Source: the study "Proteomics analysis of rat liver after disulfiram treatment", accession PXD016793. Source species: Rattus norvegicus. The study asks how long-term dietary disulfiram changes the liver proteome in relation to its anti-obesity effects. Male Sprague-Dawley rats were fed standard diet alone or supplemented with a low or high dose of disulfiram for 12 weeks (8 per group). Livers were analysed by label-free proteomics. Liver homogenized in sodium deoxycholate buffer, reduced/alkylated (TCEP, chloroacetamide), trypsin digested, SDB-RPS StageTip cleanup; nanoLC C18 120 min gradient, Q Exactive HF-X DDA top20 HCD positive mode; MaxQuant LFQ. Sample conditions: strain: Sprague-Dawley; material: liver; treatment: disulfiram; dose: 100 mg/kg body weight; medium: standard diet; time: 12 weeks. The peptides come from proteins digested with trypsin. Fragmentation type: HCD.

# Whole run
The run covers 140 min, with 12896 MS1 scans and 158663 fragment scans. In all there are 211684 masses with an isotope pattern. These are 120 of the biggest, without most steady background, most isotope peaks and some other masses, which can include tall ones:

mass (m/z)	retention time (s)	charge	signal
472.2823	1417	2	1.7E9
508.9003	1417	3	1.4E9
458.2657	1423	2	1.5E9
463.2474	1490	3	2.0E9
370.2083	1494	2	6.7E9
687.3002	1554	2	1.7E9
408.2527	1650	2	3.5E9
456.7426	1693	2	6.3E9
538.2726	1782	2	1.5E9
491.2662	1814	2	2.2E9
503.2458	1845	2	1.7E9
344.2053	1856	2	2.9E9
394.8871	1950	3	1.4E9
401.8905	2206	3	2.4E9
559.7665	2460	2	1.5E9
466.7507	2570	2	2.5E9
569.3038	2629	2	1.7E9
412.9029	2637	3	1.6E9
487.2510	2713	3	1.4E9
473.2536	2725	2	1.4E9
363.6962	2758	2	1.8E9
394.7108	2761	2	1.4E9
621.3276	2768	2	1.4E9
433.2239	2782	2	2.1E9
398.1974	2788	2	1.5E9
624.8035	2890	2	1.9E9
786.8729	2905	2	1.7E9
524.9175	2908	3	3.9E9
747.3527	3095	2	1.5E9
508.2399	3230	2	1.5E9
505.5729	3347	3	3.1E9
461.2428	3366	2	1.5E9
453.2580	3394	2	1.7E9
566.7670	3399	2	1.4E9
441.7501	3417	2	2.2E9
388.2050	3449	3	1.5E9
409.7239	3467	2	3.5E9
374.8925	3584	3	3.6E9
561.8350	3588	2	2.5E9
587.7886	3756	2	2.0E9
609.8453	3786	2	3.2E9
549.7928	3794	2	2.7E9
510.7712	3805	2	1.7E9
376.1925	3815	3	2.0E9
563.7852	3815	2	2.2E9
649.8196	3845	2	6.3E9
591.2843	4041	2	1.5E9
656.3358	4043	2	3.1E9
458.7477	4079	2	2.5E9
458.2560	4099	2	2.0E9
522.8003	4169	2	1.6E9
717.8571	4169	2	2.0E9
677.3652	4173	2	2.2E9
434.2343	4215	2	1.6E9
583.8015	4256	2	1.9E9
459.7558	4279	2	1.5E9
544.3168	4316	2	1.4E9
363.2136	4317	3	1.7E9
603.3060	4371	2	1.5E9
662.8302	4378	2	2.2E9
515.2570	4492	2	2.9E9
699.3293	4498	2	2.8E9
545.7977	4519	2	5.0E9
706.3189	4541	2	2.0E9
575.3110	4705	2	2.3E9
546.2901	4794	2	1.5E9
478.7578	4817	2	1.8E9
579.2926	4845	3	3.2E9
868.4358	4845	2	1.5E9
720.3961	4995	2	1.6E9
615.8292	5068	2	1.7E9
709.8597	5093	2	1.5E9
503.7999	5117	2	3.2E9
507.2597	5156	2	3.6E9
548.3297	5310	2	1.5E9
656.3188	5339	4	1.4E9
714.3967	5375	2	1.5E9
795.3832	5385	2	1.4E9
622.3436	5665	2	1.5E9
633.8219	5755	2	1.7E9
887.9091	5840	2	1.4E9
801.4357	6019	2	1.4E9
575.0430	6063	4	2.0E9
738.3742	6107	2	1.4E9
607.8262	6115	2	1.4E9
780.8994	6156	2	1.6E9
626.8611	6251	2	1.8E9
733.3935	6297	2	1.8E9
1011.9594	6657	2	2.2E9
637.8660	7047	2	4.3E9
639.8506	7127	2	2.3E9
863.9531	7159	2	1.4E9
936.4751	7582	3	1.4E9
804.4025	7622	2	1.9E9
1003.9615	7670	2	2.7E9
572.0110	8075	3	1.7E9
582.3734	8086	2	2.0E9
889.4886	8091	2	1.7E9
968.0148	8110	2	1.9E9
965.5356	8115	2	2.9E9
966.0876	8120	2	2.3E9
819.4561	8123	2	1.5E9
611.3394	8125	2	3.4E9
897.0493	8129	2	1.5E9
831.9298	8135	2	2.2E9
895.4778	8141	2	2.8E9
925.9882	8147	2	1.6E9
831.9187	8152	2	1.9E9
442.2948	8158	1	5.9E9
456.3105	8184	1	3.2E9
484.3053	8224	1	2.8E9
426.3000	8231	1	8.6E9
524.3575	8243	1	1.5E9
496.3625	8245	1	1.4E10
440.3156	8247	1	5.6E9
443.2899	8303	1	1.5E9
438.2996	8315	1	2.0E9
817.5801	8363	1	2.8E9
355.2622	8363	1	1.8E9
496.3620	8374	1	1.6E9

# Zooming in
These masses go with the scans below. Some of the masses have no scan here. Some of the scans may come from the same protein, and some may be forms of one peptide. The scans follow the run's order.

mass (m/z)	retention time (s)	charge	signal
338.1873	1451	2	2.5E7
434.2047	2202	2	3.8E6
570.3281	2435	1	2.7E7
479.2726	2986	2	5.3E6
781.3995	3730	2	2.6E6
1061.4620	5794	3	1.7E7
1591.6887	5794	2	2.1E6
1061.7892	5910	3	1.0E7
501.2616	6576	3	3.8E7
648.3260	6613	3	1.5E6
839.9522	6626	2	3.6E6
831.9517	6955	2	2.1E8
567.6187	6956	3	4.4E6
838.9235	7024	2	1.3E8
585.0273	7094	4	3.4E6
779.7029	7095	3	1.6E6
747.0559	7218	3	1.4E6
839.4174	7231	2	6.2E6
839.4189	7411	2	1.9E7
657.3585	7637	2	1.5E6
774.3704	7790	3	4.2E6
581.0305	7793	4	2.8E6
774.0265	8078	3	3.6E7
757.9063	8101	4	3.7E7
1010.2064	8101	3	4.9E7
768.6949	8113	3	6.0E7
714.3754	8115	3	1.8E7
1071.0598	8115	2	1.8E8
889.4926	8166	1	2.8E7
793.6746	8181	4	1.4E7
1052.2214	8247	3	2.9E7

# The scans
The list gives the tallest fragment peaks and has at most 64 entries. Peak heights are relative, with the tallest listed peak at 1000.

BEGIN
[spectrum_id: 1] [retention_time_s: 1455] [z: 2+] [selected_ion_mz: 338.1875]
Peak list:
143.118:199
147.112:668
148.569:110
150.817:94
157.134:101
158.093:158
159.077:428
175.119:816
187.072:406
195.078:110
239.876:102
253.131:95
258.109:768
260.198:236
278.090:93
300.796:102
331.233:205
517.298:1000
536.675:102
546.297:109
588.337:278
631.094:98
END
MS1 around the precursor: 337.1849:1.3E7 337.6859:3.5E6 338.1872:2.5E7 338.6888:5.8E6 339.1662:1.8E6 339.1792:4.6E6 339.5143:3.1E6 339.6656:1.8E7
What each peak is:
- y_5, 517.30
- int(AGE), 258.11
- y_1, 147.11
- b_2, 159.08
- int(GE), 187.07
- y_6, 588.34
- y_2, 260.20
- y_3, 331.23
Match: SAGEALK 0.95
Source protein: Ketohexokinase (Khk, Q02974)

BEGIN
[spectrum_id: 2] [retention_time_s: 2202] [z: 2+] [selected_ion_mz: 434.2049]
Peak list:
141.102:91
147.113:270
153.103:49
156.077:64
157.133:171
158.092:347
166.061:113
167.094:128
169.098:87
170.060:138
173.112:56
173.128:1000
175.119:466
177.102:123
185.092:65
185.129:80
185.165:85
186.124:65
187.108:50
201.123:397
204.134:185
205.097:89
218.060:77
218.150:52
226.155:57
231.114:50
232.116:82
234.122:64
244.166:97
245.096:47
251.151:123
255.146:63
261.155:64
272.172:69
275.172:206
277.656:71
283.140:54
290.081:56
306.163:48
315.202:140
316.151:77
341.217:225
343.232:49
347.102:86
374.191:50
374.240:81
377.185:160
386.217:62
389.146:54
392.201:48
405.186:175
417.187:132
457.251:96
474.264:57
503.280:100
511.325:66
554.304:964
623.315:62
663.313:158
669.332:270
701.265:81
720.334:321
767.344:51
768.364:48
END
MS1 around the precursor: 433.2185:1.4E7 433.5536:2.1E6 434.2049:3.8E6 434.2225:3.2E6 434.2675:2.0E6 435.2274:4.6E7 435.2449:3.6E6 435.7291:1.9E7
What each peak is:
- y_7, 720.33
- y_1, 147.11
- y_3, 275.17
- y_2, 204.13
- y_6, 663.31
- a_2, 177.10
- y_5, 503.28
- b_2, 205.10
- y_4, 374.24
- y_2-18, 186.12
- y_2-17, 187.11
Match: FGC[Carbamidomethyl]Q[Deamidated]VAGK 0.99
Source protein: Ketohexokinase (Khk, Q02974)

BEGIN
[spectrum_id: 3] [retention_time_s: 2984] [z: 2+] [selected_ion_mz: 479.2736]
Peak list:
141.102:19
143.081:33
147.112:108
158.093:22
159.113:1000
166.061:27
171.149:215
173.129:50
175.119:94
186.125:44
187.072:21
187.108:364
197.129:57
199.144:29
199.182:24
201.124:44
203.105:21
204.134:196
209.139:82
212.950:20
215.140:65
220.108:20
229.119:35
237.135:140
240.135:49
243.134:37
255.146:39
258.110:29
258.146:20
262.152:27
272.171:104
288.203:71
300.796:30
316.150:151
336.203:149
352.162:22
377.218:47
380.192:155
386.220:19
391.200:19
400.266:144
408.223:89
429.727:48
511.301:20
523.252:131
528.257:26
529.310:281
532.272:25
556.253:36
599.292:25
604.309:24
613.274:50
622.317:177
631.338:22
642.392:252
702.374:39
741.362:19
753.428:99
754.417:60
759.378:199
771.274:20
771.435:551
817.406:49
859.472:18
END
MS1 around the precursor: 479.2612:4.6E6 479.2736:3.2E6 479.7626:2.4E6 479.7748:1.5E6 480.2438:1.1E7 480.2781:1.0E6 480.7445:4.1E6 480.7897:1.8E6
What each peak is:
- a_2, 159.11
- y_6, 771.44
- b_2, 187.11
- y_4, 529.31
- y_5, 642.39
- b_3, 316.15
- y_3, 400.27
- y_2, 272.17
- y_6-18, 753.43
- y_1, 175.12
- int(EI-28), 215.14
- int(EK-18), 240.14
- y_6-18^2, 377.22
- int(VE-28), 201.12
- y_2-17, 255.15
- int(EI), 243.13
- int(VE), 229.12
- y_1-17, 158.09
- y_4-18, 511.30
- int(EK), 258.15
- y_6^2, 386.22
Match: SVEIEKPR 0.99
Source protein: Ketohexokinase (Khk, Q02974)

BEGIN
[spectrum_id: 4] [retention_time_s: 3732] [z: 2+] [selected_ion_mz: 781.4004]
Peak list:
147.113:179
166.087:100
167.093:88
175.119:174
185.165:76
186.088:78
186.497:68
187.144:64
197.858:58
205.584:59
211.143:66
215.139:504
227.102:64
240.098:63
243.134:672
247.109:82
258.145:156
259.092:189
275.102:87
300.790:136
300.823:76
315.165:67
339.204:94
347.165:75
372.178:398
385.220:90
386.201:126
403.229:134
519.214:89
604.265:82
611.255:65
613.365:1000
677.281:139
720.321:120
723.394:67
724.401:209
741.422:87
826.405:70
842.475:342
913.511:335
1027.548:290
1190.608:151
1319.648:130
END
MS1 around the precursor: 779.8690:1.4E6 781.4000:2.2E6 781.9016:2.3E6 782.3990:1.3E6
What each peak is:
- y_5, 613.37
- b_2, 243.13
- a_2, 215.14
- b_3, 372.18
- y_7, 842.48
- y_8, 913.51
- y_9, 1027.55
- y_6-17, 724.40
- int(EQ[Deamidated]), 259.09
- y_1, 147.11
- y_2-17, 258.15
- y_10, 1190.61
- y_3, 403.23
- y_11, 1319.65
- y_3-17, 386.20
- b_6, 720.32
- int(QPL), 339.20
- y_3-18, 385.22
- y_6, 741.42
- int(NA), 186.09
- int(PL), 211.14
Match: IEQ[Deamidated]YNATQPLQQK 0.99
Source protein: Ketohexokinase (Khk, Q02974)

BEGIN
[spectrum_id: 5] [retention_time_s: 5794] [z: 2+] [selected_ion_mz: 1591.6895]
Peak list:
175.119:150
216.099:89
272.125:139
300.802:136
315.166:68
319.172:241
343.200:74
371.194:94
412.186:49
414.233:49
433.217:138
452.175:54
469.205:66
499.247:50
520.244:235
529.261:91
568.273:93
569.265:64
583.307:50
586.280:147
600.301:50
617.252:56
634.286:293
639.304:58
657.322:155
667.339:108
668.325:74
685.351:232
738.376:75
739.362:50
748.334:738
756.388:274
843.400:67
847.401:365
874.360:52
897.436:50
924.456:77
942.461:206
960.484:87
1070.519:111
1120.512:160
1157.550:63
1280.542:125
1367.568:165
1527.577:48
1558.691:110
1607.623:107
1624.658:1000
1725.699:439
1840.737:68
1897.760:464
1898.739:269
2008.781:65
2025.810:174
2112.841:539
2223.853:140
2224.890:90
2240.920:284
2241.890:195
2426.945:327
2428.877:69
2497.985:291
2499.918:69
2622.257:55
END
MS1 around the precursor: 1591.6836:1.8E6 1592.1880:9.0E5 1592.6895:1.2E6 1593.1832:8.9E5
What each peak is:
- y_14, 1624.66
- y_7, 748.33
- y_19, 2112.84
- y_17, 1897.76
- y_15, 1725.70
- y_8, 847.40
- y_21, 2426.95
- y_6, 634.29
- y_22, 2497.99
- y_20, 2240.92
- b_8, 756.39
- y_3, 319.17
- y_5, 520.24
- b_7, 685.35
- b_9, 942.46
- y_18, 2025.81
- y_12, 1367.57
- y_10, 1120.51
- y_1, 175.12
- b_6, 586.28
- y_20-17, 2223.85
- b_3, 272.13
- y_4, 433.22
- y_11, 1280.54
- b_10, 1070.52
- b_15, 1558.69
- b_7-18, 667.34
- y_14-17, 1607.62
- b_4, 371.19
- b_6-18, 568.27
- int(SQ), 216.10
- y_9, 960.48
- b_9-18, 924.46
- b_8-18, 738.38
- b_7-17, 668.33
- y_16, 1840.74
- int(VSQ), 315.17
- y_18-17, 2008.78
- b_6-17, 569.27
- b_11, 1157.55
- y_6-17, 617.25
- b_8-17, 739.36
- int(VSQV), 414.23
Match: GVDVSQVAWQSQGDTPC[Carbamidomethyl]SC[Carbamidomethyl]C[Carbamidomethyl]IVNNSNGSR 0.99
Source protein: Ketohexokinase (Khk, Q02974)

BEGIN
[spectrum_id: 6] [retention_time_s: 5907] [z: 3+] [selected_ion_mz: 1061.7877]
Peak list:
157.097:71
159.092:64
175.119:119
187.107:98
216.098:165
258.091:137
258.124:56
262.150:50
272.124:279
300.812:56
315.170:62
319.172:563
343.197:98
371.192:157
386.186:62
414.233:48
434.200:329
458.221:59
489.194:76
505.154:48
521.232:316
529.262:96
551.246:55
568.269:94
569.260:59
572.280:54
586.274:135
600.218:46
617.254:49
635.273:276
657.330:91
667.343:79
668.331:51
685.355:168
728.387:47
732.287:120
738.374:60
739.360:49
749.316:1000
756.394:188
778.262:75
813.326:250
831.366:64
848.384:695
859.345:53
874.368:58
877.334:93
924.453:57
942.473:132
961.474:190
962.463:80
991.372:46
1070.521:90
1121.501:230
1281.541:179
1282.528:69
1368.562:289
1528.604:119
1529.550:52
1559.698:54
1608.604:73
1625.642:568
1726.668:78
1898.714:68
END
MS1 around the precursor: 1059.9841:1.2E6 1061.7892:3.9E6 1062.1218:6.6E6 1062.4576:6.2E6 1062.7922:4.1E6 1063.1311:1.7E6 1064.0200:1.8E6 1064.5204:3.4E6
Against scan 5, this peptide measures about 0.98 Da heavier. Recurring here: scan 5's b_4, b_6, b_7, b_8, b_9, b_10, y_1 and y_3. Shifted by that mass: scan 5's y_4 to 434.20, y_5 to 521.23, y_6 to 635.27, y_7 to 749.32, y_8 to 848.38.
What each peak is:
- y_7, 749.32
- y_8, 848.38
- y_14, 1625.64
- y_3, 319.17
- y_4, 434.20
- y_5, 521.23
- y_12, 1368.56
- b_3, 272.12
- y_6, 635.27
- y_14^2, 813.33
- y_10, 1121.50
- y_9, 961.47
- b_8, 756.39
- y_11, 1281.54
- b_7, 685.36
- int(SQ), 216.10
- b_4, 371.19
- int(PC[Carbamidomethyl]), 258.09
- b_6, 586.27
- b_9, 942.47
- y_7-17, 732.29
- y_1, 175.12
- y_13, 1528.60
- a_4, 343.20
- int(VS), 187.11
- b_6-18, 568.27
- b_10, 1070.52
- b_7-18, 667.34
- int(PC[Carbamidomethyl]SC[Carbamidomethyl]C[Carbamidomethyl]I), 778.26
- y_14-17, 1608.60
- b_2, 157.10
- Imm-W, 159.09
- y_8-17, 831.37
- b_8-18, 738.37
- b_5, 458.22
- b_6-17, 569.26
- b_9-18, 924.45
- int(AW), 258.12
- b_7-17, 668.33
- y_2, 262.15
- b_8-17, 739.36
- y_6-18, 617.25
- int(PC[Carbamidomethyl]SC[Carbamidomethyl]), 505.15
- int(VSQV), 414.23
Match: GVDVSQVAWQSQGDTPC[Carbamidomethyl]SC[Carbamidomethyl]C[Carbamidomethyl]IVNNSN[Deamidated]GSR 0.99
Source protein: Ketohexokinase (Khk, Q02974)

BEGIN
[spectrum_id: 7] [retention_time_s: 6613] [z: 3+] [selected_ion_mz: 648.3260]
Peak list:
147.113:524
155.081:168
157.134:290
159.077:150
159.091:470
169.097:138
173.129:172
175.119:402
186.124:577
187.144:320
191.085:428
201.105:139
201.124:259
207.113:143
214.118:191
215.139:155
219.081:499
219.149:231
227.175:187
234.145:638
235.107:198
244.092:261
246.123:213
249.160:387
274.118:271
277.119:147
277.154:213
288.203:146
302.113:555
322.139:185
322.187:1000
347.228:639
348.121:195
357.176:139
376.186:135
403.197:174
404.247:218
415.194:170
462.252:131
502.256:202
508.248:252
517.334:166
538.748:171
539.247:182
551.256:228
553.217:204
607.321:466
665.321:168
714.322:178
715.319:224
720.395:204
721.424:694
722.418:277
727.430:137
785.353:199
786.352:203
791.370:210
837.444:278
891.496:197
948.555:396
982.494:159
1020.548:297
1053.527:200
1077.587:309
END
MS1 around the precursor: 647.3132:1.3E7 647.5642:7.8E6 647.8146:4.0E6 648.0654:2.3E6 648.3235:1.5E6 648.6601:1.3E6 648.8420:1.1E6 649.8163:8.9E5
What each peak is:
- y_2, 322.19
- y_5, 607.32
- y_1, 175.12
- y_4, 508.25
- b_8, 791.37
- y_6, 720.40
- y_9, 1053.53
- b_11^2 M+1, 539.25
- b_11^2, 538.75
- y_12-17^2, 665.32
- y_8, 982.49
Match: MGSLAHGHVADFLVADFR 0.99
Source protein: Ketohexokinase (Khk, Q02974)

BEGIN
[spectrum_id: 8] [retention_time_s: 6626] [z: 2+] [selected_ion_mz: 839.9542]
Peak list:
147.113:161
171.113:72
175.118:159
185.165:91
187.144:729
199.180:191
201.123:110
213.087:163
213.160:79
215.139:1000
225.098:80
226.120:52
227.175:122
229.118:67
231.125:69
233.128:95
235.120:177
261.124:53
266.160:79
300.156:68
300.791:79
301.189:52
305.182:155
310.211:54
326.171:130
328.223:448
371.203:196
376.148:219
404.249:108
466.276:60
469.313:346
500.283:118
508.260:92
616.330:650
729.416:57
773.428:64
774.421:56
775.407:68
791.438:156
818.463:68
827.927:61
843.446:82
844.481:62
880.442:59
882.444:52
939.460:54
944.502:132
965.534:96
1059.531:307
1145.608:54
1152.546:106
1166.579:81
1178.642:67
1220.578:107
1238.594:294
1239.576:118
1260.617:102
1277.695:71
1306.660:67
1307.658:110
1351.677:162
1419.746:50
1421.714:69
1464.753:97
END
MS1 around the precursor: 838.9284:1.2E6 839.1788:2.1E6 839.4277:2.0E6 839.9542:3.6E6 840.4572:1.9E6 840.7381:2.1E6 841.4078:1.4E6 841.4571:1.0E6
What each peak is: -
Match: unassigned

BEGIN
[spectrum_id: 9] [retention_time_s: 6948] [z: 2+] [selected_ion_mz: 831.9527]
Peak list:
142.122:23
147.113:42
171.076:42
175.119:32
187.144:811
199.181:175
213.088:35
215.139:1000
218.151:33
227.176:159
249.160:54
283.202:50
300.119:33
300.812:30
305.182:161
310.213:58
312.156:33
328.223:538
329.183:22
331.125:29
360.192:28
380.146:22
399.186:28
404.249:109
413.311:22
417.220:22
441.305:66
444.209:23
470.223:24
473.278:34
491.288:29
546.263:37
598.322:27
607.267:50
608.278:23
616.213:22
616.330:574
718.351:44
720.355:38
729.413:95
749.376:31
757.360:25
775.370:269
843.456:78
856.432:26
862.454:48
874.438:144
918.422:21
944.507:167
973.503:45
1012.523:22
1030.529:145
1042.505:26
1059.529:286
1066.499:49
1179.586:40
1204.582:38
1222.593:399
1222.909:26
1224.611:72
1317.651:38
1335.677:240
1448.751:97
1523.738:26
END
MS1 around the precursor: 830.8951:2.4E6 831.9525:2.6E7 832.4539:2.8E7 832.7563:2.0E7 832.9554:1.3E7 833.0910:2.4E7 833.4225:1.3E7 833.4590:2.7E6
What each peak is:
- b_2, 215.14
- a_2, 187.14
- y_6, 616.33
- b_3, 328.22
- y_11, 1222.59
- y_10, 1059.53
- y_12, 1335.68
- int(II-28), 199.18
- y_9, 944.51
- y_3, 305.18
- int(II), 227.18
- y_4, 404.25
- y_13, 1448.75
- y_7, 729.41
- y_8, 843.46
- b_4, 441.31
- b_3-18, 310.21
- y_1, 147.11
- y_11-18, 1204.58
- int(PD), 213.09
- y_2, 218.15
- int(PDV), 312.16
- int(DTN), 331.13
- int(PDVS), 399.19
- y_6-18, 598.32
- y_10-17, 1042.51
- int(PDVSA), 470.22
- int(DTNL), 444.21
- int(YDT), 380.15
- int(TNL), 329.18
- a_4, 413.31
Match: TIILYDTNLPDVSAK 0.99
Source protein: Ketohexokinase (Khk, Q02974)

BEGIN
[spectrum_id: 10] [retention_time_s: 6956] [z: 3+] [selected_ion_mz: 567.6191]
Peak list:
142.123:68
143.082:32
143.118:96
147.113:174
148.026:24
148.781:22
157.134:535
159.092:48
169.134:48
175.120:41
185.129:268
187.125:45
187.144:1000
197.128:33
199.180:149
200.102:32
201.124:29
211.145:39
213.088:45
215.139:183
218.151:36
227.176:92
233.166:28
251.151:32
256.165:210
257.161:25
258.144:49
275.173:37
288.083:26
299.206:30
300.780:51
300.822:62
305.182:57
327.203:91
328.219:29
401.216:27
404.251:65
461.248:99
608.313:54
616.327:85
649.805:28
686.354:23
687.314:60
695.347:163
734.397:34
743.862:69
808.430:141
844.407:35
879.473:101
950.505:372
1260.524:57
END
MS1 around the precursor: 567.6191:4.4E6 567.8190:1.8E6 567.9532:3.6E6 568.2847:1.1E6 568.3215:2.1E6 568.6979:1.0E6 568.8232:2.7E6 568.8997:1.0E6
Compared with scan 9, the neutral mass is about 37.94 Da heavier. Recurring here: that scan's b_2, b_3, y_1, y_2, y_3, y_4 and y_6. Shifted by that mass: that scan's y_11 to 1260.52.
What each peak is:
- a_2, 187.14
- b_2, 215.14
- y_1, 147.11
- y_6, 616.33
- y_13^2, 743.86
- y_4, 404.25
- y_12^2, 687.31
- y_11, 1260.52
- y_3, 305.18
- int(VSA), 258.14
- y_2, 218.15
- b_2-18, 197.13
- b_3, 328.22
- y_2-17, 201.12
Match: TIILYDTNLPDVSAK and a calcium ion in place of two protons (+37.947 Da), position not fixed by the fragments 0.90
Source protein: Ketohexokinase (Khk, Q02974)

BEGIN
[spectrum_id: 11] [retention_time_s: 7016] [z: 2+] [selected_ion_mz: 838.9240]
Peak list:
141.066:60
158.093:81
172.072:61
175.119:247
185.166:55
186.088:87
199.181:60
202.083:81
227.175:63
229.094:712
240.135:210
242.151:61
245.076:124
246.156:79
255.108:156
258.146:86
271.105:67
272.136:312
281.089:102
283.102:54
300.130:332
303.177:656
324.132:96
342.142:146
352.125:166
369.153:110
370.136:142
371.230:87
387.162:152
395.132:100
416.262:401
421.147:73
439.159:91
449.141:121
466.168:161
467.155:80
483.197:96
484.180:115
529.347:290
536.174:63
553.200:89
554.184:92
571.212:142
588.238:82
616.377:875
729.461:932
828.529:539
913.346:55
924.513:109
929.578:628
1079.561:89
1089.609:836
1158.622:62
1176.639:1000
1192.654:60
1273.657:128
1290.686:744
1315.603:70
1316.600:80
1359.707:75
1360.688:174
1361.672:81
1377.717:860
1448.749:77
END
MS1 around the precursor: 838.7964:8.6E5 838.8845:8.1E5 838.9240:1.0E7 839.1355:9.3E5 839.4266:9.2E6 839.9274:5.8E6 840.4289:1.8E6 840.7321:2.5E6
What each peak is:
- y_11, 1176.64
- y_7, 729.46
- y_6, 616.38
- y_13, 1377.72
- y_10, 1089.61
- y_12, 1290.69
- b_3, 229.09
- y_3, 303.18
- y_9, 929.58
- y_8, 828.53
- y_4, 416.26
- b_4, 300.13
- a_4, 272.14
- y_5, 529.35
- y_1, 175.12
- y_13-17, 1360.69
- b_5, 387.16
- b_7-17, 571.21
- b_5-17, 370.14
- y_12-17, 1273.66
- int(SNSC[Carbamidomethyl]), 449.14
- b_6-17, 484.18
- b_5-18, 369.15
- b_6-18, 483.20
- int(SLLG), 371.23
- int(NA), 186.09
- b_7, 588.24
- y_1-17, 158.09
- int(SN), 202.08
- y_2, 246.16
- y_14, 1448.75
- y_13-18, 1359.71
- int(LL), 227.18
- y_11-18, 1158.62
- int(LGA), 242.15
- int(GN), 172.07
- int(LL-28), 199.18
- b_4-17, 283.10
Match: GGNASNSC[Carbamidomethyl]TVLSLLGAR 0.99
Source protein: Ketohexokinase (Khk, Q02974)

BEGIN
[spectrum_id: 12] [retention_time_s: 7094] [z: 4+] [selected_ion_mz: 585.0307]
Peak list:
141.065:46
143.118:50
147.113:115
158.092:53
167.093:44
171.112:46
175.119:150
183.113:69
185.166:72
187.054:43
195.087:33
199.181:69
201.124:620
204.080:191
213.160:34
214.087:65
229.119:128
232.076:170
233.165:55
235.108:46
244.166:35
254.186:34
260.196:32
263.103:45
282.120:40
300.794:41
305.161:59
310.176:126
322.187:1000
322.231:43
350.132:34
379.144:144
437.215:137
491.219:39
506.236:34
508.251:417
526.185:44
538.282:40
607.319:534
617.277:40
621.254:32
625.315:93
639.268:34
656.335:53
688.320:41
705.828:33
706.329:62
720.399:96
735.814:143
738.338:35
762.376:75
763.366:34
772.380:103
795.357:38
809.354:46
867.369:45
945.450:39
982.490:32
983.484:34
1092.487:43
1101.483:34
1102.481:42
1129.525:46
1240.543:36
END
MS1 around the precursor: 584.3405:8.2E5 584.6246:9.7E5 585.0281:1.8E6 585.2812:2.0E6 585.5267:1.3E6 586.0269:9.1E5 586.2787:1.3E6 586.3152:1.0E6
Relative to scan 7, this peptide measures about 394.14 Da heavier. Recurring here: scan 7's y_1, y_2, y_4, y_5, y_6 and y_8. Shifted by that mass, divided by the ion's charge: that scan's b_11^2 to 735.81 (b_14^2 here).
What each peak is:
- y_2, 322.19
- int(SL), 201.12
- y_5, 607.32
- y_4, 508.25
- a_2, 204.08
- b_2, 232.08
- y_1, 175.12
- b_3, 379.14
- b_14^2, 735.81
- y_3, 437.22
- y_6, 720.40
- int(LV-28), 185.17
- int(SL-18), 183.11
- y_2-17, 305.16
- y_1-17, 158.09
- int(VA-28), 143.12
- int(VA), 171.11
- int(DF-28), 235.11
- b_15^2, 809.35
- int(DF), 263.10
- b_4, 526.19
- int(HG-28), 167.09
- y_4-17, 491.22
- int(LV), 213.16
- int(HG), 195.09
- y_8, 982.49
Match: C[Carbamidomethyl]AFM[Oxidation]GSLAHGHVADFLVADFR 0.99
Source protein: Ketohexokinase (Khk, Q02974)

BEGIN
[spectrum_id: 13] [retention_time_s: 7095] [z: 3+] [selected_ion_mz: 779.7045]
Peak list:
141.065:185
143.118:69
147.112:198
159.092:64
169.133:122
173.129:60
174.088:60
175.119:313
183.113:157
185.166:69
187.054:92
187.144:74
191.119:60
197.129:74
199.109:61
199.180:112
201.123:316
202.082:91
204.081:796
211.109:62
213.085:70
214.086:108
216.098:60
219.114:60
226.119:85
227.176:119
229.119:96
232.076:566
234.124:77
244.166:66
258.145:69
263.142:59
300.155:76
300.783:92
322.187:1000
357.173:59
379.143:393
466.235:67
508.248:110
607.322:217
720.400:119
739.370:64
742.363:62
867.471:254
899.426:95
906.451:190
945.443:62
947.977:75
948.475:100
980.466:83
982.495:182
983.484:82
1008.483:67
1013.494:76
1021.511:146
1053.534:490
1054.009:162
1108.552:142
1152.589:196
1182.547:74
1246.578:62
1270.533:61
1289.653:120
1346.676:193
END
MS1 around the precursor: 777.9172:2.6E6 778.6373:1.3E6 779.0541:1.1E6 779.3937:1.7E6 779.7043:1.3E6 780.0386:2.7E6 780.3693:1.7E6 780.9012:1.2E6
The same neutral mass as scan 12, in a different charge state and at about the same time. The peaks in common include scan 12's b_2, b_3, y_1, y_2, y_4, y_5, y_6 and y_8.
What each peak is:
- y_2, 322.19
- a_2, 204.08
- b_2, 232.08
- y_9, 1053.53
- b_3, 379.14
- int(SL), 201.12
- y_1, 175.12
- y_7, 867.47
- y_5, 607.32
- y_10, 1152.59
- y_12, 1346.68
- y_17^2, 906.45
- y_8, 982.50
- int(SL-18), 183.11
- y_11, 1289.65
- y_6, 720.40
- y_4, 508.25
- int(GSL), 258.15
- y_13^2, 742.36
- int(SL-28), 173.13
- y_3^2, 219.11
Match: C[Carbamidomethyl]AFM[Oxidation]GSLAHGHVADFLVADFR 0.99
Source protein: Ketohexokinase (Khk, Q02974)

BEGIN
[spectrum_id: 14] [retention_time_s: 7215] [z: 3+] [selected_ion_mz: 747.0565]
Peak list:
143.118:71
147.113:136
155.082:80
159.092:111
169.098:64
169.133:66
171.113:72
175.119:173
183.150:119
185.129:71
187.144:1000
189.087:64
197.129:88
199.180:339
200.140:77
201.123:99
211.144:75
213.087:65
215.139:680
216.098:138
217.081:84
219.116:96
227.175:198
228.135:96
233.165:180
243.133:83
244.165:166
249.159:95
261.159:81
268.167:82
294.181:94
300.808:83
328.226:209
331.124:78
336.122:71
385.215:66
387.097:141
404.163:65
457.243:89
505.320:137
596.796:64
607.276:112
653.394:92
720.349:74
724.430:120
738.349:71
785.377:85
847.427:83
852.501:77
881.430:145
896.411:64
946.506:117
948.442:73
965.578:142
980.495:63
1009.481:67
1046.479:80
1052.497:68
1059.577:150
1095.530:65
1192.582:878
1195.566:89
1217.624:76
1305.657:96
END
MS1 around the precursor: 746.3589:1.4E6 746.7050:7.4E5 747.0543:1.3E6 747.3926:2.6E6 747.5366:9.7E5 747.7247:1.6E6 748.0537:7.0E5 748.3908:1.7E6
What each peak is:
- a_2, 187.14
- y_10, 1192.58
- b_2, 215.14
- b_3, 328.23
- y_7, 881.43
- y_1, 147.11
- y_11, 1305.66
- b_2-18, 197.13
- int(DTN), 331.12
- y_9, 1095.53
- y_10^2, 596.80
- y_8, 980.50
Match: TIILYDTNLPDVSAK[Carbamidomethyl]DFEK 0.30
Source protein: Ketohexokinase (Khk, Q02974), if the peptide is right

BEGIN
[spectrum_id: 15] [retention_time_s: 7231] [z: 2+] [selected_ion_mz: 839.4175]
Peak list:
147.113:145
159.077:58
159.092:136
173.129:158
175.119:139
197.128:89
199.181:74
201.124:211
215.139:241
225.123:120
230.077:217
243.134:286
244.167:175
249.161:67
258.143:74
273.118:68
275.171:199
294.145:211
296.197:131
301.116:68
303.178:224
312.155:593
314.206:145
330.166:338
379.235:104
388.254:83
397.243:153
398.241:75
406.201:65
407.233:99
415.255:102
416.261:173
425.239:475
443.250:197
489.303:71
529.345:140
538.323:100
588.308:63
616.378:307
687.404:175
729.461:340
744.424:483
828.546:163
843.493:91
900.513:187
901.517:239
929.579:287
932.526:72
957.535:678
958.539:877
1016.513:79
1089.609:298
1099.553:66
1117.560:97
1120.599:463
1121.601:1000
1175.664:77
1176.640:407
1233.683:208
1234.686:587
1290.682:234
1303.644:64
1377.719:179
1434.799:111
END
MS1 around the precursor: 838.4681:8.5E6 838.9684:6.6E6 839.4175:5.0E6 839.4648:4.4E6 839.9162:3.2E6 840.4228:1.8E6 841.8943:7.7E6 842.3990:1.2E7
Compared with scan 11, the neutral mass is about 0.99 Da heavier. The peaks in common include that scan's y_5, y_6, y_7, y_9, y_10, y_11, y_12 and y_13. Shifted by that mass: scan 11's b_3 to 230.08, b_4 to 301.12.
What each peak is:
- y_11, 1176.64
- y_7, 729.46
- y_6, 616.38
- y_10, 1089.61
- y_9, 929.58
- y_12, 1290.68
- y_3, 303.18
- b_3, 230.08
- y_13, 1377.72
- y_4, 416.26
- int(TVL), 314.21
- y_5, 529.35
- y_1, 175.12
- int(TVL-18), 296.20
- a_4, 273.12
- b_4, 301.12
Match: GGN[Deamidated]ASNSC[Carbamidomethyl]TVLSLLGAR 0.95
Source protein: Ketohexokinase (Khk, Q02974)

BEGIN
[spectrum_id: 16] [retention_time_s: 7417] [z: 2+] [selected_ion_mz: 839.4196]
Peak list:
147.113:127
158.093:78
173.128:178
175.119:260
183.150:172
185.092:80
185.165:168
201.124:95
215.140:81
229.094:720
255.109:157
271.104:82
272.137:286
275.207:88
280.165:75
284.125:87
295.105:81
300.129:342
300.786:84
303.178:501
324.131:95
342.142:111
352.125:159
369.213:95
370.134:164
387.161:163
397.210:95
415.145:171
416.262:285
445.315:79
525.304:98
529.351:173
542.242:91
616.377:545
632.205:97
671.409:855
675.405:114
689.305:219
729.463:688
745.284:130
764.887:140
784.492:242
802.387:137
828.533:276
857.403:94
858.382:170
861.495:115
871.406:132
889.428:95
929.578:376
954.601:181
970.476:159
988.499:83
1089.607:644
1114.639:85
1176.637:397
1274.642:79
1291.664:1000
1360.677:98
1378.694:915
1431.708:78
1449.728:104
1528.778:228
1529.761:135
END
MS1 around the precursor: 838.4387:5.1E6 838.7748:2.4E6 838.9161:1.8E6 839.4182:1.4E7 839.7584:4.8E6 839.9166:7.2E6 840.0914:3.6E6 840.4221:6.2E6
Same precursor as scan 15, but 3 min later. A modification may sit on another residue here, which would move the fragments between the two sites. Recurring here: that scan's y_3, y_4, y_5, y_6, y_7, y_9, y_10 and y_11.
What each peak is:
- y_12, 1291.66
- y_13, 1378.69
- b_3, 229.09
- y_7, 729.46
- y_10, 1089.61
- y_6, 616.38
- y_3, 303.18
- y_11, 1176.64
- y_9, 929.58
- b_4, 300.13
- a_4, 272.14
- y_4, 416.26
- y_8, 828.53
- y_1, 175.12
- int(TV-28), 173.13
- y_5, 529.35
- b_5-17, 370.13
- b_5, 387.16
- y_16-17^2, 802.39
- y_14, 1449.73
- y_13-18, 1360.68
- int(TV), 201.12
- y_12-17, 1274.64
- y_1-17, 158.09
- y_14-18, 1431.71
Match: GGNASN[Deamidated]SC[Carbamidomethyl]TVLSLLGAR 0.99
Source protein: Ketohexokinase (Khk, Q02974)

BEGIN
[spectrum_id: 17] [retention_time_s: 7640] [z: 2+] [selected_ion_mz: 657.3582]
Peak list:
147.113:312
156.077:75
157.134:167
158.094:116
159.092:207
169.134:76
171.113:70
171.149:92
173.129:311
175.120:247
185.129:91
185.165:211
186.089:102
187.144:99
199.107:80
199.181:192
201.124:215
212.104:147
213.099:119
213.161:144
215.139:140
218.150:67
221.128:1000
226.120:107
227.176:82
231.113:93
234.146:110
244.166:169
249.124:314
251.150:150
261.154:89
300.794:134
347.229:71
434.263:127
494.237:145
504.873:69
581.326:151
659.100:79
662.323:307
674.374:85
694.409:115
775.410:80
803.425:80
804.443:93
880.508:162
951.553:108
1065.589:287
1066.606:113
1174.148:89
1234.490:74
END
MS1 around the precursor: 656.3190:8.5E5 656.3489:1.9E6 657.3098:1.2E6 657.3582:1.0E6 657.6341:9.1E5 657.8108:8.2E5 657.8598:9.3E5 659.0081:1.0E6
What each peak is:
- a_2, 221.13
- b_2, 249.12
- y_1, 147.11
- y_10, 1065.59
- y_8, 880.51
- y_5, 581.33
- y_4, 434.26
- y_6, 694.41
- y_2, 234.15
- y_9, 951.55
- b_2-18, 231.11
- y_3, 347.23
Match: TFNASVIFSLSK 0.99
Source protein: Ketohexokinase (Khk, Q02974)

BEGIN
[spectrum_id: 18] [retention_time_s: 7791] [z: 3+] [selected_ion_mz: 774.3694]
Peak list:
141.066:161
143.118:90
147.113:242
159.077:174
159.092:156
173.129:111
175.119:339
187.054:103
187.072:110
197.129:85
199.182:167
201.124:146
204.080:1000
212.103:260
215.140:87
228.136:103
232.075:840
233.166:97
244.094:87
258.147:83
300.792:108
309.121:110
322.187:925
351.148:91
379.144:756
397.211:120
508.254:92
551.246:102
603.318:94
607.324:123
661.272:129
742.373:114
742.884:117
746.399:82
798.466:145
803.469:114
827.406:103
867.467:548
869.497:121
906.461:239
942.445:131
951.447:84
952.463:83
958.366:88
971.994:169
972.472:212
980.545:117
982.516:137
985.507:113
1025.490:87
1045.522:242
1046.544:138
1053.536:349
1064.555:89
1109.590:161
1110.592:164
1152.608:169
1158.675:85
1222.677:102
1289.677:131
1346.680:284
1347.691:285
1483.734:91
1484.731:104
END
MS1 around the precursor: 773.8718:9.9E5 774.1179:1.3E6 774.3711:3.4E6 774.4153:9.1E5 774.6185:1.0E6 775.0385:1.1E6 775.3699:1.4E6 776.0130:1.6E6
Compared with scan 13, the neutral mass is about 16.01 Da lighter. Shared peaks include scan 13's y_7, y_8, y_9, y_10, y_11, y_12, y_13^2 and y_17^2.
What each peak is:
- a_2, 204.08
- y_2, 322.19
- b_2, 232.08
- b_3, 379.14
- y_7, 867.47
- y_9, 1053.54
- y_1, 175.12
- y_12 M+1, 1347.69
- y_12, 1346.68
- y_19^2, 1045.52
- y_17^2, 906.46
- int(AD-28), 159.08
- y_10, 1152.61
- y_18^2, 971.99
- int(SL), 201.12
- y_8, 982.52
- y_11, 1289.68
- y_5, 607.32
- y_13^2, 742.37
- int(SL-28), 173.13
- int(AD), 187.07
- y_13 M+1, 1484.73
- y_4, 508.25
- a_3, 351.15
- y_13, 1483.73
- int(GSL), 258.15
Match: C[Carbamidomethyl]AFMGSLAHGHVADFLVADFR 0.99
Source protein: Ketohexokinase (Khk, Q02974)

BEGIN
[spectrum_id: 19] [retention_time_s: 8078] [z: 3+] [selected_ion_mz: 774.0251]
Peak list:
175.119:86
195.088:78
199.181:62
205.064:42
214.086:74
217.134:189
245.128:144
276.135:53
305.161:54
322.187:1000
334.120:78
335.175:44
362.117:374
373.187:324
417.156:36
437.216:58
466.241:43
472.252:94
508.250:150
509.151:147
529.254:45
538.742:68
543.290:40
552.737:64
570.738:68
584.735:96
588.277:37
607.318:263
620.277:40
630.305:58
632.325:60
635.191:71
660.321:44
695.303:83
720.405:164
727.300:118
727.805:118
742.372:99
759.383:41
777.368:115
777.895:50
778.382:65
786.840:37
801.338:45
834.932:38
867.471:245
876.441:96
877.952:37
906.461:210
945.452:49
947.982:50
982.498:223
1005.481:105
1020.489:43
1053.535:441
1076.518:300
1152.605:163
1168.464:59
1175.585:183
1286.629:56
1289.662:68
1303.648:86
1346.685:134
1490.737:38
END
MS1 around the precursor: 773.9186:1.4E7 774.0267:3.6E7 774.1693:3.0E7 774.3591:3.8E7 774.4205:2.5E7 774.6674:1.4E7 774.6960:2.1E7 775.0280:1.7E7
Against scan 13, this peptide measures about 17.04 Da lighter. The peaks in common include that scan's y_7, y_8, y_9, y_10, y_11, y_12, y_13^2 and y_17^2.
What each peak is:
- y_2, 322.19
- y_9, 1053.54
- b_3, 362.12
- y_5, 607.32
- y_7, 867.47
- y_8, 982.50
- y_17^2, 906.46
- y_6, 720.41
- y_10, 1152.61
- y_4, 508.25
- b_4, 509.15
- y_12, 1346.69
- b_14^2, 727.30
- b_14^2 M+1, 727.81
- y_13^2, 742.37
- b_11^2, 584.74
- y_1, 175.12
- int(HG), 195.09
- a_3, 334.12
- b_6-18, 635.19
- y_11, 1289.66
- b_11, 1168.46
- y_3, 437.22
- y_2-17, 305.16
- y_14^2, 777.90
- int(M[Oxidation]G), 205.06
- y_16^2, 877.95
Match: C[Pyro-carbamidomethyl]AFM[Oxidation]GSLAHGHVADFLVADFR 0.70
Source protein: Ketohexokinase (Khk, Q02974), if the peptide is right

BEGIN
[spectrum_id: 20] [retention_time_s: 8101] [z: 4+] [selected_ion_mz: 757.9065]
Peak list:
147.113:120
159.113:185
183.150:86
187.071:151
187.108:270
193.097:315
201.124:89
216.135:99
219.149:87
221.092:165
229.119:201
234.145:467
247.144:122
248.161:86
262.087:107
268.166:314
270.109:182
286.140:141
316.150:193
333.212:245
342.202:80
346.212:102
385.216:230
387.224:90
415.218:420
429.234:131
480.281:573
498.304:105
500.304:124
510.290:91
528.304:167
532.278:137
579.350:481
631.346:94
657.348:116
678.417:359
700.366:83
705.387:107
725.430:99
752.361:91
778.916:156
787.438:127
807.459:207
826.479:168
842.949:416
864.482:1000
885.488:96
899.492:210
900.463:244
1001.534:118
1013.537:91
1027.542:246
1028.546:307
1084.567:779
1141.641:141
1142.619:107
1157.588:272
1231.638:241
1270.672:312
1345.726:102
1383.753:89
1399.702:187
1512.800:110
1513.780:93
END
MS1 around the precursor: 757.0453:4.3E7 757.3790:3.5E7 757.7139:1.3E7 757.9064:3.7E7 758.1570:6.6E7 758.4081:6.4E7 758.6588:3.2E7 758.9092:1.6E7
What each peak is:
- y_8, 864.48
- y_10, 1084.57
- y_4, 480.28
- y_5, 579.35
- y_2, 234.15
- b_4, 415.22
- b_14^2, 842.95
- y_6, 678.42
- int(GY-28), 193.10
- b_3-18, 268.17
- y_9 M+1, 1028.55
- b_2, 187.11
- y_9, 1027.54
- y_3, 333.21
- y_11, 1231.64
- b_15^2, 899.49
- y_7, 807.46
- int(VE), 229.12
- int(SVE), 316.15
- a_2, 159.11
- b_5, 528.30
- int(GY), 221.09
- b_13^2, 778.92
- int(GE), 187.07
- int(GEV), 286.14
- int(SVEI), 429.23
- a_5, 500.30
- int(VF), 247.14
- y_1, 147.11
- b_17^2, 1001.53
- b_6, 657.35
- b_12^2, 705.39
- int(VVF), 346.21
- y_2-18, 216.14
- b_5-18, 510.29
- a_4, 387.22
- int(VE-28), 201.12
- int(VF-28), 219.15
- int(VEI), 342.20
Match: VSVEIEKPREELFQLFGYGEVVFVSK 0.99
Source protein: Ketohexokinase (Khk, Q02974)
Apparently also in the isolation window: DGPLNM[Oxidation]ILDDGGDLTNLIHTK/3 at m/z 756.71, with y_2 248.16, b_3 270.11, y_4 498.30, y_6 725.43, y_7 826.48

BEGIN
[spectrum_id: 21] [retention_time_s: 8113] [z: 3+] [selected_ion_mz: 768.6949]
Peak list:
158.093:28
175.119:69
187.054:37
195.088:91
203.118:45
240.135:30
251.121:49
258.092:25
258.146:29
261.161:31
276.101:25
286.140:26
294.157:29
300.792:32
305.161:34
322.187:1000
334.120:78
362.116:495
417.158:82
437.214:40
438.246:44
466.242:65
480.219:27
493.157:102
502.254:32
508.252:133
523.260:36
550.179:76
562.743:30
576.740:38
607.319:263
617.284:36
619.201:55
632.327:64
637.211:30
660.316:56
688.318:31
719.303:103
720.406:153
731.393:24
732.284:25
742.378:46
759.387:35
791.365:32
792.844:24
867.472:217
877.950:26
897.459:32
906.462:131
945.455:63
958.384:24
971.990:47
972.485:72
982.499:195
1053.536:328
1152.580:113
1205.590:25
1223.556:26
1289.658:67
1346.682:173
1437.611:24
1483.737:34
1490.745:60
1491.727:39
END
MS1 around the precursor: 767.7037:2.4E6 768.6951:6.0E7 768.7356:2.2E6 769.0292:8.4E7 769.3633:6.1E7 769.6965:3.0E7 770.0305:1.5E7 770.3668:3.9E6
Relative to scan 18, this peptide measures about 17.02 Da lighter. Shared peaks include scan 18's y_8, y_9, y_11, y_12, y_13, y_13^2, y_17^2 and y_18^2. Shifted by that mass: that scan's b_3 to 362.12.
What each peak is:
- y_2, 322.19
- b_3, 362.12
- y_9, 1053.54
- y_5, 607.32
- y_7, 867.47
- y_8, 982.50
- y_12, 1346.68
- y_6, 720.41
- y_4, 508.25
- y_17^2, 906.46
- b_14^2, 719.30
- b_4, 493.16
- int(HG), 195.09
- a_3, 334.12
- b_5, 550.18
- y_18^2 M+1, 972.49
- y_1, 175.12
- y_11, 1289.66
- b_6-18, 619.20
- y_18^2, 971.99
- y_13^2, 742.38
- y_3, 437.21
- b_11^2, 576.74
- a_2, 187.05
- y_13, 1483.74
- y_2-17, 305.16
- y_17-18^2, 897.46
- int(FL), 261.16
- b_6, 637.21
- int(GSL-18), 240.14
- int(GHV), 294.16
- int(GSL), 258.15
- y_1-17, 158.09
- y_16^2, 877.95
- int(VAD), 286.14
- int(MGS), 276.10
- int(MGS-18), 258.09
- b_7-18, 732.28
- b_14, 1437.61
- b_15^2, 792.84
- b_9, 958.38
Match: C[Pyro-carbamidomethyl]AFMGSLAHGHVADFLVADFR 0.70
Source protein: Ketohexokinase (Khk, Q02974), if the peptide is right

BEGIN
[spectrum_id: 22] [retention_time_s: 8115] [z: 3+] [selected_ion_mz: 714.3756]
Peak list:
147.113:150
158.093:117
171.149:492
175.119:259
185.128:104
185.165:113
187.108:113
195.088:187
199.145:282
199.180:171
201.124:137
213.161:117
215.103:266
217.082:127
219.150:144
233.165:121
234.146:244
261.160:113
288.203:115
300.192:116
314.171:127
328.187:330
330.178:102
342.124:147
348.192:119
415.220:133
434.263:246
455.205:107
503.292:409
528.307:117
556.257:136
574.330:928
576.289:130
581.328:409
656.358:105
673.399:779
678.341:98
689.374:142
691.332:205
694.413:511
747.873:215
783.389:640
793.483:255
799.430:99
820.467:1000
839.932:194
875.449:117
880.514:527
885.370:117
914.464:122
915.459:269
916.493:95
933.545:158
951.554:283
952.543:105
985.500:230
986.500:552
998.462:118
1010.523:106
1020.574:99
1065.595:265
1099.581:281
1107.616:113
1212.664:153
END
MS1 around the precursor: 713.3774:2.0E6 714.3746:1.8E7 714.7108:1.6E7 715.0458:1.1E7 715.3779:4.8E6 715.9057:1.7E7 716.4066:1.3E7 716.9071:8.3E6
Relative to scan 17, this peptide measures about 827.40 Da heavier. Shared peaks include that scan's y_1, y_2, y_4, y_5, y_6, y_8, y_9 and y_10.
What each peak is:
- y_8, 880.51
- y_6, 694.41
- a_2, 171.15
- y_5, 581.33
- y_9, 951.55
- b_2, 199.15
- y_10, 1065.60
- y_7, 793.48
- y_4, 434.26
- y_2, 234.15
- y_9-18, 933.55
- y_11, 1212.66
- y_1, 147.11
- b_4, 415.22
- b_3, 314.17
- y_18^2, 914.46
- int(IFS), 348.19
- b_5, 528.31
- int(SVI), 300.19
- b_7, 656.36
Match: VVDTLGAGDTFNASVIFSLSK 0.99
Source protein: Ketohexokinase (Khk, Q02974)

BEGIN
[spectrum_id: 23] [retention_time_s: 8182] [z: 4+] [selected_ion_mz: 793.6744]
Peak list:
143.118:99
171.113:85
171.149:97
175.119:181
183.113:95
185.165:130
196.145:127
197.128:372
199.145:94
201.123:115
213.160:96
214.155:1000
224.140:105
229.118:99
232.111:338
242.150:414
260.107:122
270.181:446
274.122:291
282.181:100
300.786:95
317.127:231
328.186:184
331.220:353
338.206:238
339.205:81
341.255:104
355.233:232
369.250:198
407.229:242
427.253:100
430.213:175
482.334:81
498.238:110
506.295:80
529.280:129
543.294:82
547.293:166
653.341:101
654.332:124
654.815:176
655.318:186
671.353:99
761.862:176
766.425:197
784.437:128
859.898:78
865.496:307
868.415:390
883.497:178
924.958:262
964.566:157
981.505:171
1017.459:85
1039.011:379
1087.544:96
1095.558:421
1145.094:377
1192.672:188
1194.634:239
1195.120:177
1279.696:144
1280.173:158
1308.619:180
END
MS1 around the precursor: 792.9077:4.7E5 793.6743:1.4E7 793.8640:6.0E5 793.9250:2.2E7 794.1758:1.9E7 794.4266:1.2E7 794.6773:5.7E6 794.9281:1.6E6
What each peak is:
- a_2, 214.16
- int(VGL), 270.18
- y_18^2, 1095.56
- b_2, 242.15
- y_14^2, 868.42
- y_17^2, 1039.01
- y_19^2, 1145.09
- y_2, 331.22
- int(C[Carbamidomethyl]V-28), 232.11
- b_8-18, 865.50
- int(LC[Carbamidomethyl]), 274.12
- y_15^2, 924.96
- y_20^2, 1194.63
- b_3-17, 338.21
- b_3, 355.23
- int(C[Carbamidomethyl]VG), 317.13
- int(VGLV), 369.25
- b_7-18, 766.43
- b_11-18, 1192.67
- y_10^2 M+1, 655.32
- int(VLD), 328.19
- y_1, 175.12
- y_10, 1308.62
- b_8, 883.50
- y_12^2, 761.86
- y_10^2, 654.82
- int(LC[Carbamidomethyl]VG), 430.21
- y_16^2, 981.51
- y_4, 547.29
- b_9-18, 964.57
- int(LV-28), 185.17
- y_4-18, 529.28
- b_7, 784.44
- b_6-17, 654.33
- int(C[Carbamidomethyl]V), 260.11
- int(LD-28), 201.12
- b_4-17, 498.24
- b_2-18, 224.14
- b_6-18, 653.34
- int(VVLD), 427.25
- b_6, 671.35
- int(GL-28), 143.12
- int(LD), 229.12
- int(VV-28), 171.15
- int(LV), 213.16
- int(VV), 199.15
- int(GL), 171.11
- y_8, 1017.46
- y_14-17^2, 859.90
Match: QILC[Carbamidomethyl]VGLVVLDIINVVDKYPEEDTDRR 0.99
Source protein: Ketohexokinase (Khk, Q02974)

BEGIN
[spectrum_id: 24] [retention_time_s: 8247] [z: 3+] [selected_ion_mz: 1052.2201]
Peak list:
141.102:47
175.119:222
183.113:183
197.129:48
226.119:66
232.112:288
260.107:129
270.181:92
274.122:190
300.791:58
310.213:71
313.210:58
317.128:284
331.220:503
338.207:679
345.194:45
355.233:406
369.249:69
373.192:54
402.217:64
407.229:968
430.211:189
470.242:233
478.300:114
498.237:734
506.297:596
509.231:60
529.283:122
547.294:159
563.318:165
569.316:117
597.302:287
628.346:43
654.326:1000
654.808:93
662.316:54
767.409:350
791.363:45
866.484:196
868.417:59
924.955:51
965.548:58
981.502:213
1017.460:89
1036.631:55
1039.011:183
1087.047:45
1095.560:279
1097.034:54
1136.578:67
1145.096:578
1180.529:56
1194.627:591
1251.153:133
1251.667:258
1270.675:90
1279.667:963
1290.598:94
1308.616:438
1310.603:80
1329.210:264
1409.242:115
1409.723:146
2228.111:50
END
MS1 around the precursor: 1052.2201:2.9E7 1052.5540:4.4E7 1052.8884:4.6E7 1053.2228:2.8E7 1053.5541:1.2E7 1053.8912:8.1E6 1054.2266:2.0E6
Compared with scan 23, this peptide measures about 17.03 Da lighter. Recurring here: that scan's y_10^2, y_14^2, y_15^2, y_16^2, y_17^2, y_18^2, y_19^2 and y_20^2. Moved by the same mass: that scan's b_3 to 338.21, b_6 to 654.33, b_7 to 767.41, b_8 to 866.48.
What each peak is:
- b_6, 654.33
- y_22^2, 1279.67
- b_4, 498.24
- b_3, 338.21
- y_20^2, 1194.63
- y_19^2, 1145.10
- y_2, 331.22
- y_10, 1308.62
- b_7, 767.41
- int(C[Carbamidomethyl]V-28), 232.11
- b_5, 597.30
- int(C[Carbamidomethyl]VG), 317.13
- y_18^2, 1095.56
- y_23^2, 1329.21
- a_4, 470.24
- y_1, 175.12
- y_16^2, 981.50
- b_8, 866.48
- int(LC[Carbamidomethyl]), 274.12
- int(LC[Carbamidomethyl]VG), 430.21
- y_17^2, 1039.01
- y_4, 547.29
- y_21^2, 1251.15
- int(C[Carbamidomethyl]V), 260.11
- y_4-18, 529.28
- y_24^2, 1409.24
- y_10-18, 1290.60
- y_10^2, 654.81
- int(VGL), 270.18
- y_22-18^2, 1270.68
- y_8, 1017.46
- a_3, 310.21
- int(VGLV), 369.25
- y_19-17^2, 1136.58
- y_8^2, 509.23
- y_14^2, 868.42
- y_2-18, 313.21
- b_9, 965.55
- y_9, 1180.53
- int(LC[Carbamidomethyl]V), 373.19
- y_5, 662.32
- y_15^2, 924.96
- a_2, 197.13
- y_18-17^2, 1087.05
- y_6, 791.36
Match: [Gln->pyro-Glu]-QILC[Carbamidomethyl]VGLVVLDIINVVDKYPEEDTDRR 0.99
Source protein: Ketohexokinase (Khk, Q02974)

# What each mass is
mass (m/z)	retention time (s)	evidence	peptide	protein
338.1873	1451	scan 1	SAGEALK	Khk
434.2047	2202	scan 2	FGC[Carbamidomethyl]Q[Deamidated]VAGK	Khk
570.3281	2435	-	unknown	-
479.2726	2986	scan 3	SVEIEKPR	Khk
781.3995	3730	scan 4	IEQ[Deamidated]YNATQPLQQK	Khk
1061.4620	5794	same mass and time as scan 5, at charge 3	GVDVSQVAWQSQGDTPC[Carbamidomethyl]SC[Carbamidomethyl]C[Carbamidomethyl]IVNNSNGSR	Khk
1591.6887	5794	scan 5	GVDVSQVAWQSQGDTPC[Carbamidomethyl]SC[Carbamidomethyl]C[Carbamidomethyl]IVNNSNGSR	Khk
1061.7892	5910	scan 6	GVDVSQVAWQSQGDTPC[Carbamidomethyl]SC[Carbamidomethyl]C[Carbamidomethyl]IVNNSN[Deamidated]GSR	Khk
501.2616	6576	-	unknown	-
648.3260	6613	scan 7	MGSLAHGHVADFLVADFR	Khk
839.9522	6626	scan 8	unknown	-
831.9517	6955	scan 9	TIILYDTNLPDVSAK	Khk
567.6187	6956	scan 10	TIILYDTNLPDVSAK + a calcium ion in place of two protons (+37.947 Da) (site open)	Khk
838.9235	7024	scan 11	GGNASNSC[Carbamidomethyl]TVLSLLGAR	Khk
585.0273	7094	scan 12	C[Carbamidomethyl]AFM[Oxidation]GSLAHGHVADFLVADFR	Khk
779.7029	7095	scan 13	C[Carbamidomethyl]AFM[Oxidation]GSLAHGHVADFLVADFR	Khk
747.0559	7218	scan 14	TIILYDTNLPDVSAK[Carbamidomethyl]DFEK (only a guess)	Khk, if the peptide is right
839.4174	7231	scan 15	GGN[Deamidated]ASNSC[Carbamidomethyl]TVLSLLGAR	Khk
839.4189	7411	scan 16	GGNASN[Deamidated]SC[Carbamidomethyl]TVLSLLGAR	Khk
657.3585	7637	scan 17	TFNASVIFSLSK	Khk
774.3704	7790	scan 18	C[Carbamidomethyl]AFMGSLAHGHVADFLVADFR	Khk
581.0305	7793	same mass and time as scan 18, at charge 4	C[Carbamidomethyl]AFMGSLAHGHVADFLVADFR	Khk
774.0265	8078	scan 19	C[Pyro-carbamidomethyl]AFM[Oxidation]GSLAHGHVADFLVADFR (uncertain)	Khk, if the peptide is right
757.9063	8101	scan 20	VSVEIEKPREELFQLFGYGEVVFVSK	Khk
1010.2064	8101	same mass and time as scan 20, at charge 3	VSVEIEKPREELFQLFGYGEVVFVSK	Khk
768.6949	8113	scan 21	C[Pyro-carbamidomethyl]AFMGSLAHGHVADFLVADFR (uncertain)	Khk, if the peptide is right
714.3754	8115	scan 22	VVDTLGAGDTFNASVIFSLSK	Khk
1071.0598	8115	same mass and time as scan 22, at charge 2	VVDTLGAGDTFNASVIFSLSK	Khk
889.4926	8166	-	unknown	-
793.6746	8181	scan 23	QILC[Carbamidomethyl]VGLVVLDIINVVDKYPEEDTDRR	Khk
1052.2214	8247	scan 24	[Gln->pyro-Glu]-QILC[Carbamidomethyl]VGLVVLDIINVVDKYPEEDTDRR	Khk

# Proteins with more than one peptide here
- Scans 1, 2, 3, 4, 5, 6, 7, 9, 10, 11, 12, 13, 15, 16, 17, 18, 20, 22, 23 and 24: 13 peptides of Ketohexokinase (Khk, Q02974). These scans cover residues 5-31, 40-77, 80-123, 153-165, 168-193, 203-209, 250-270 and 280-287 of its 298 residues. Scans 14, 19 and 21 may belong here too.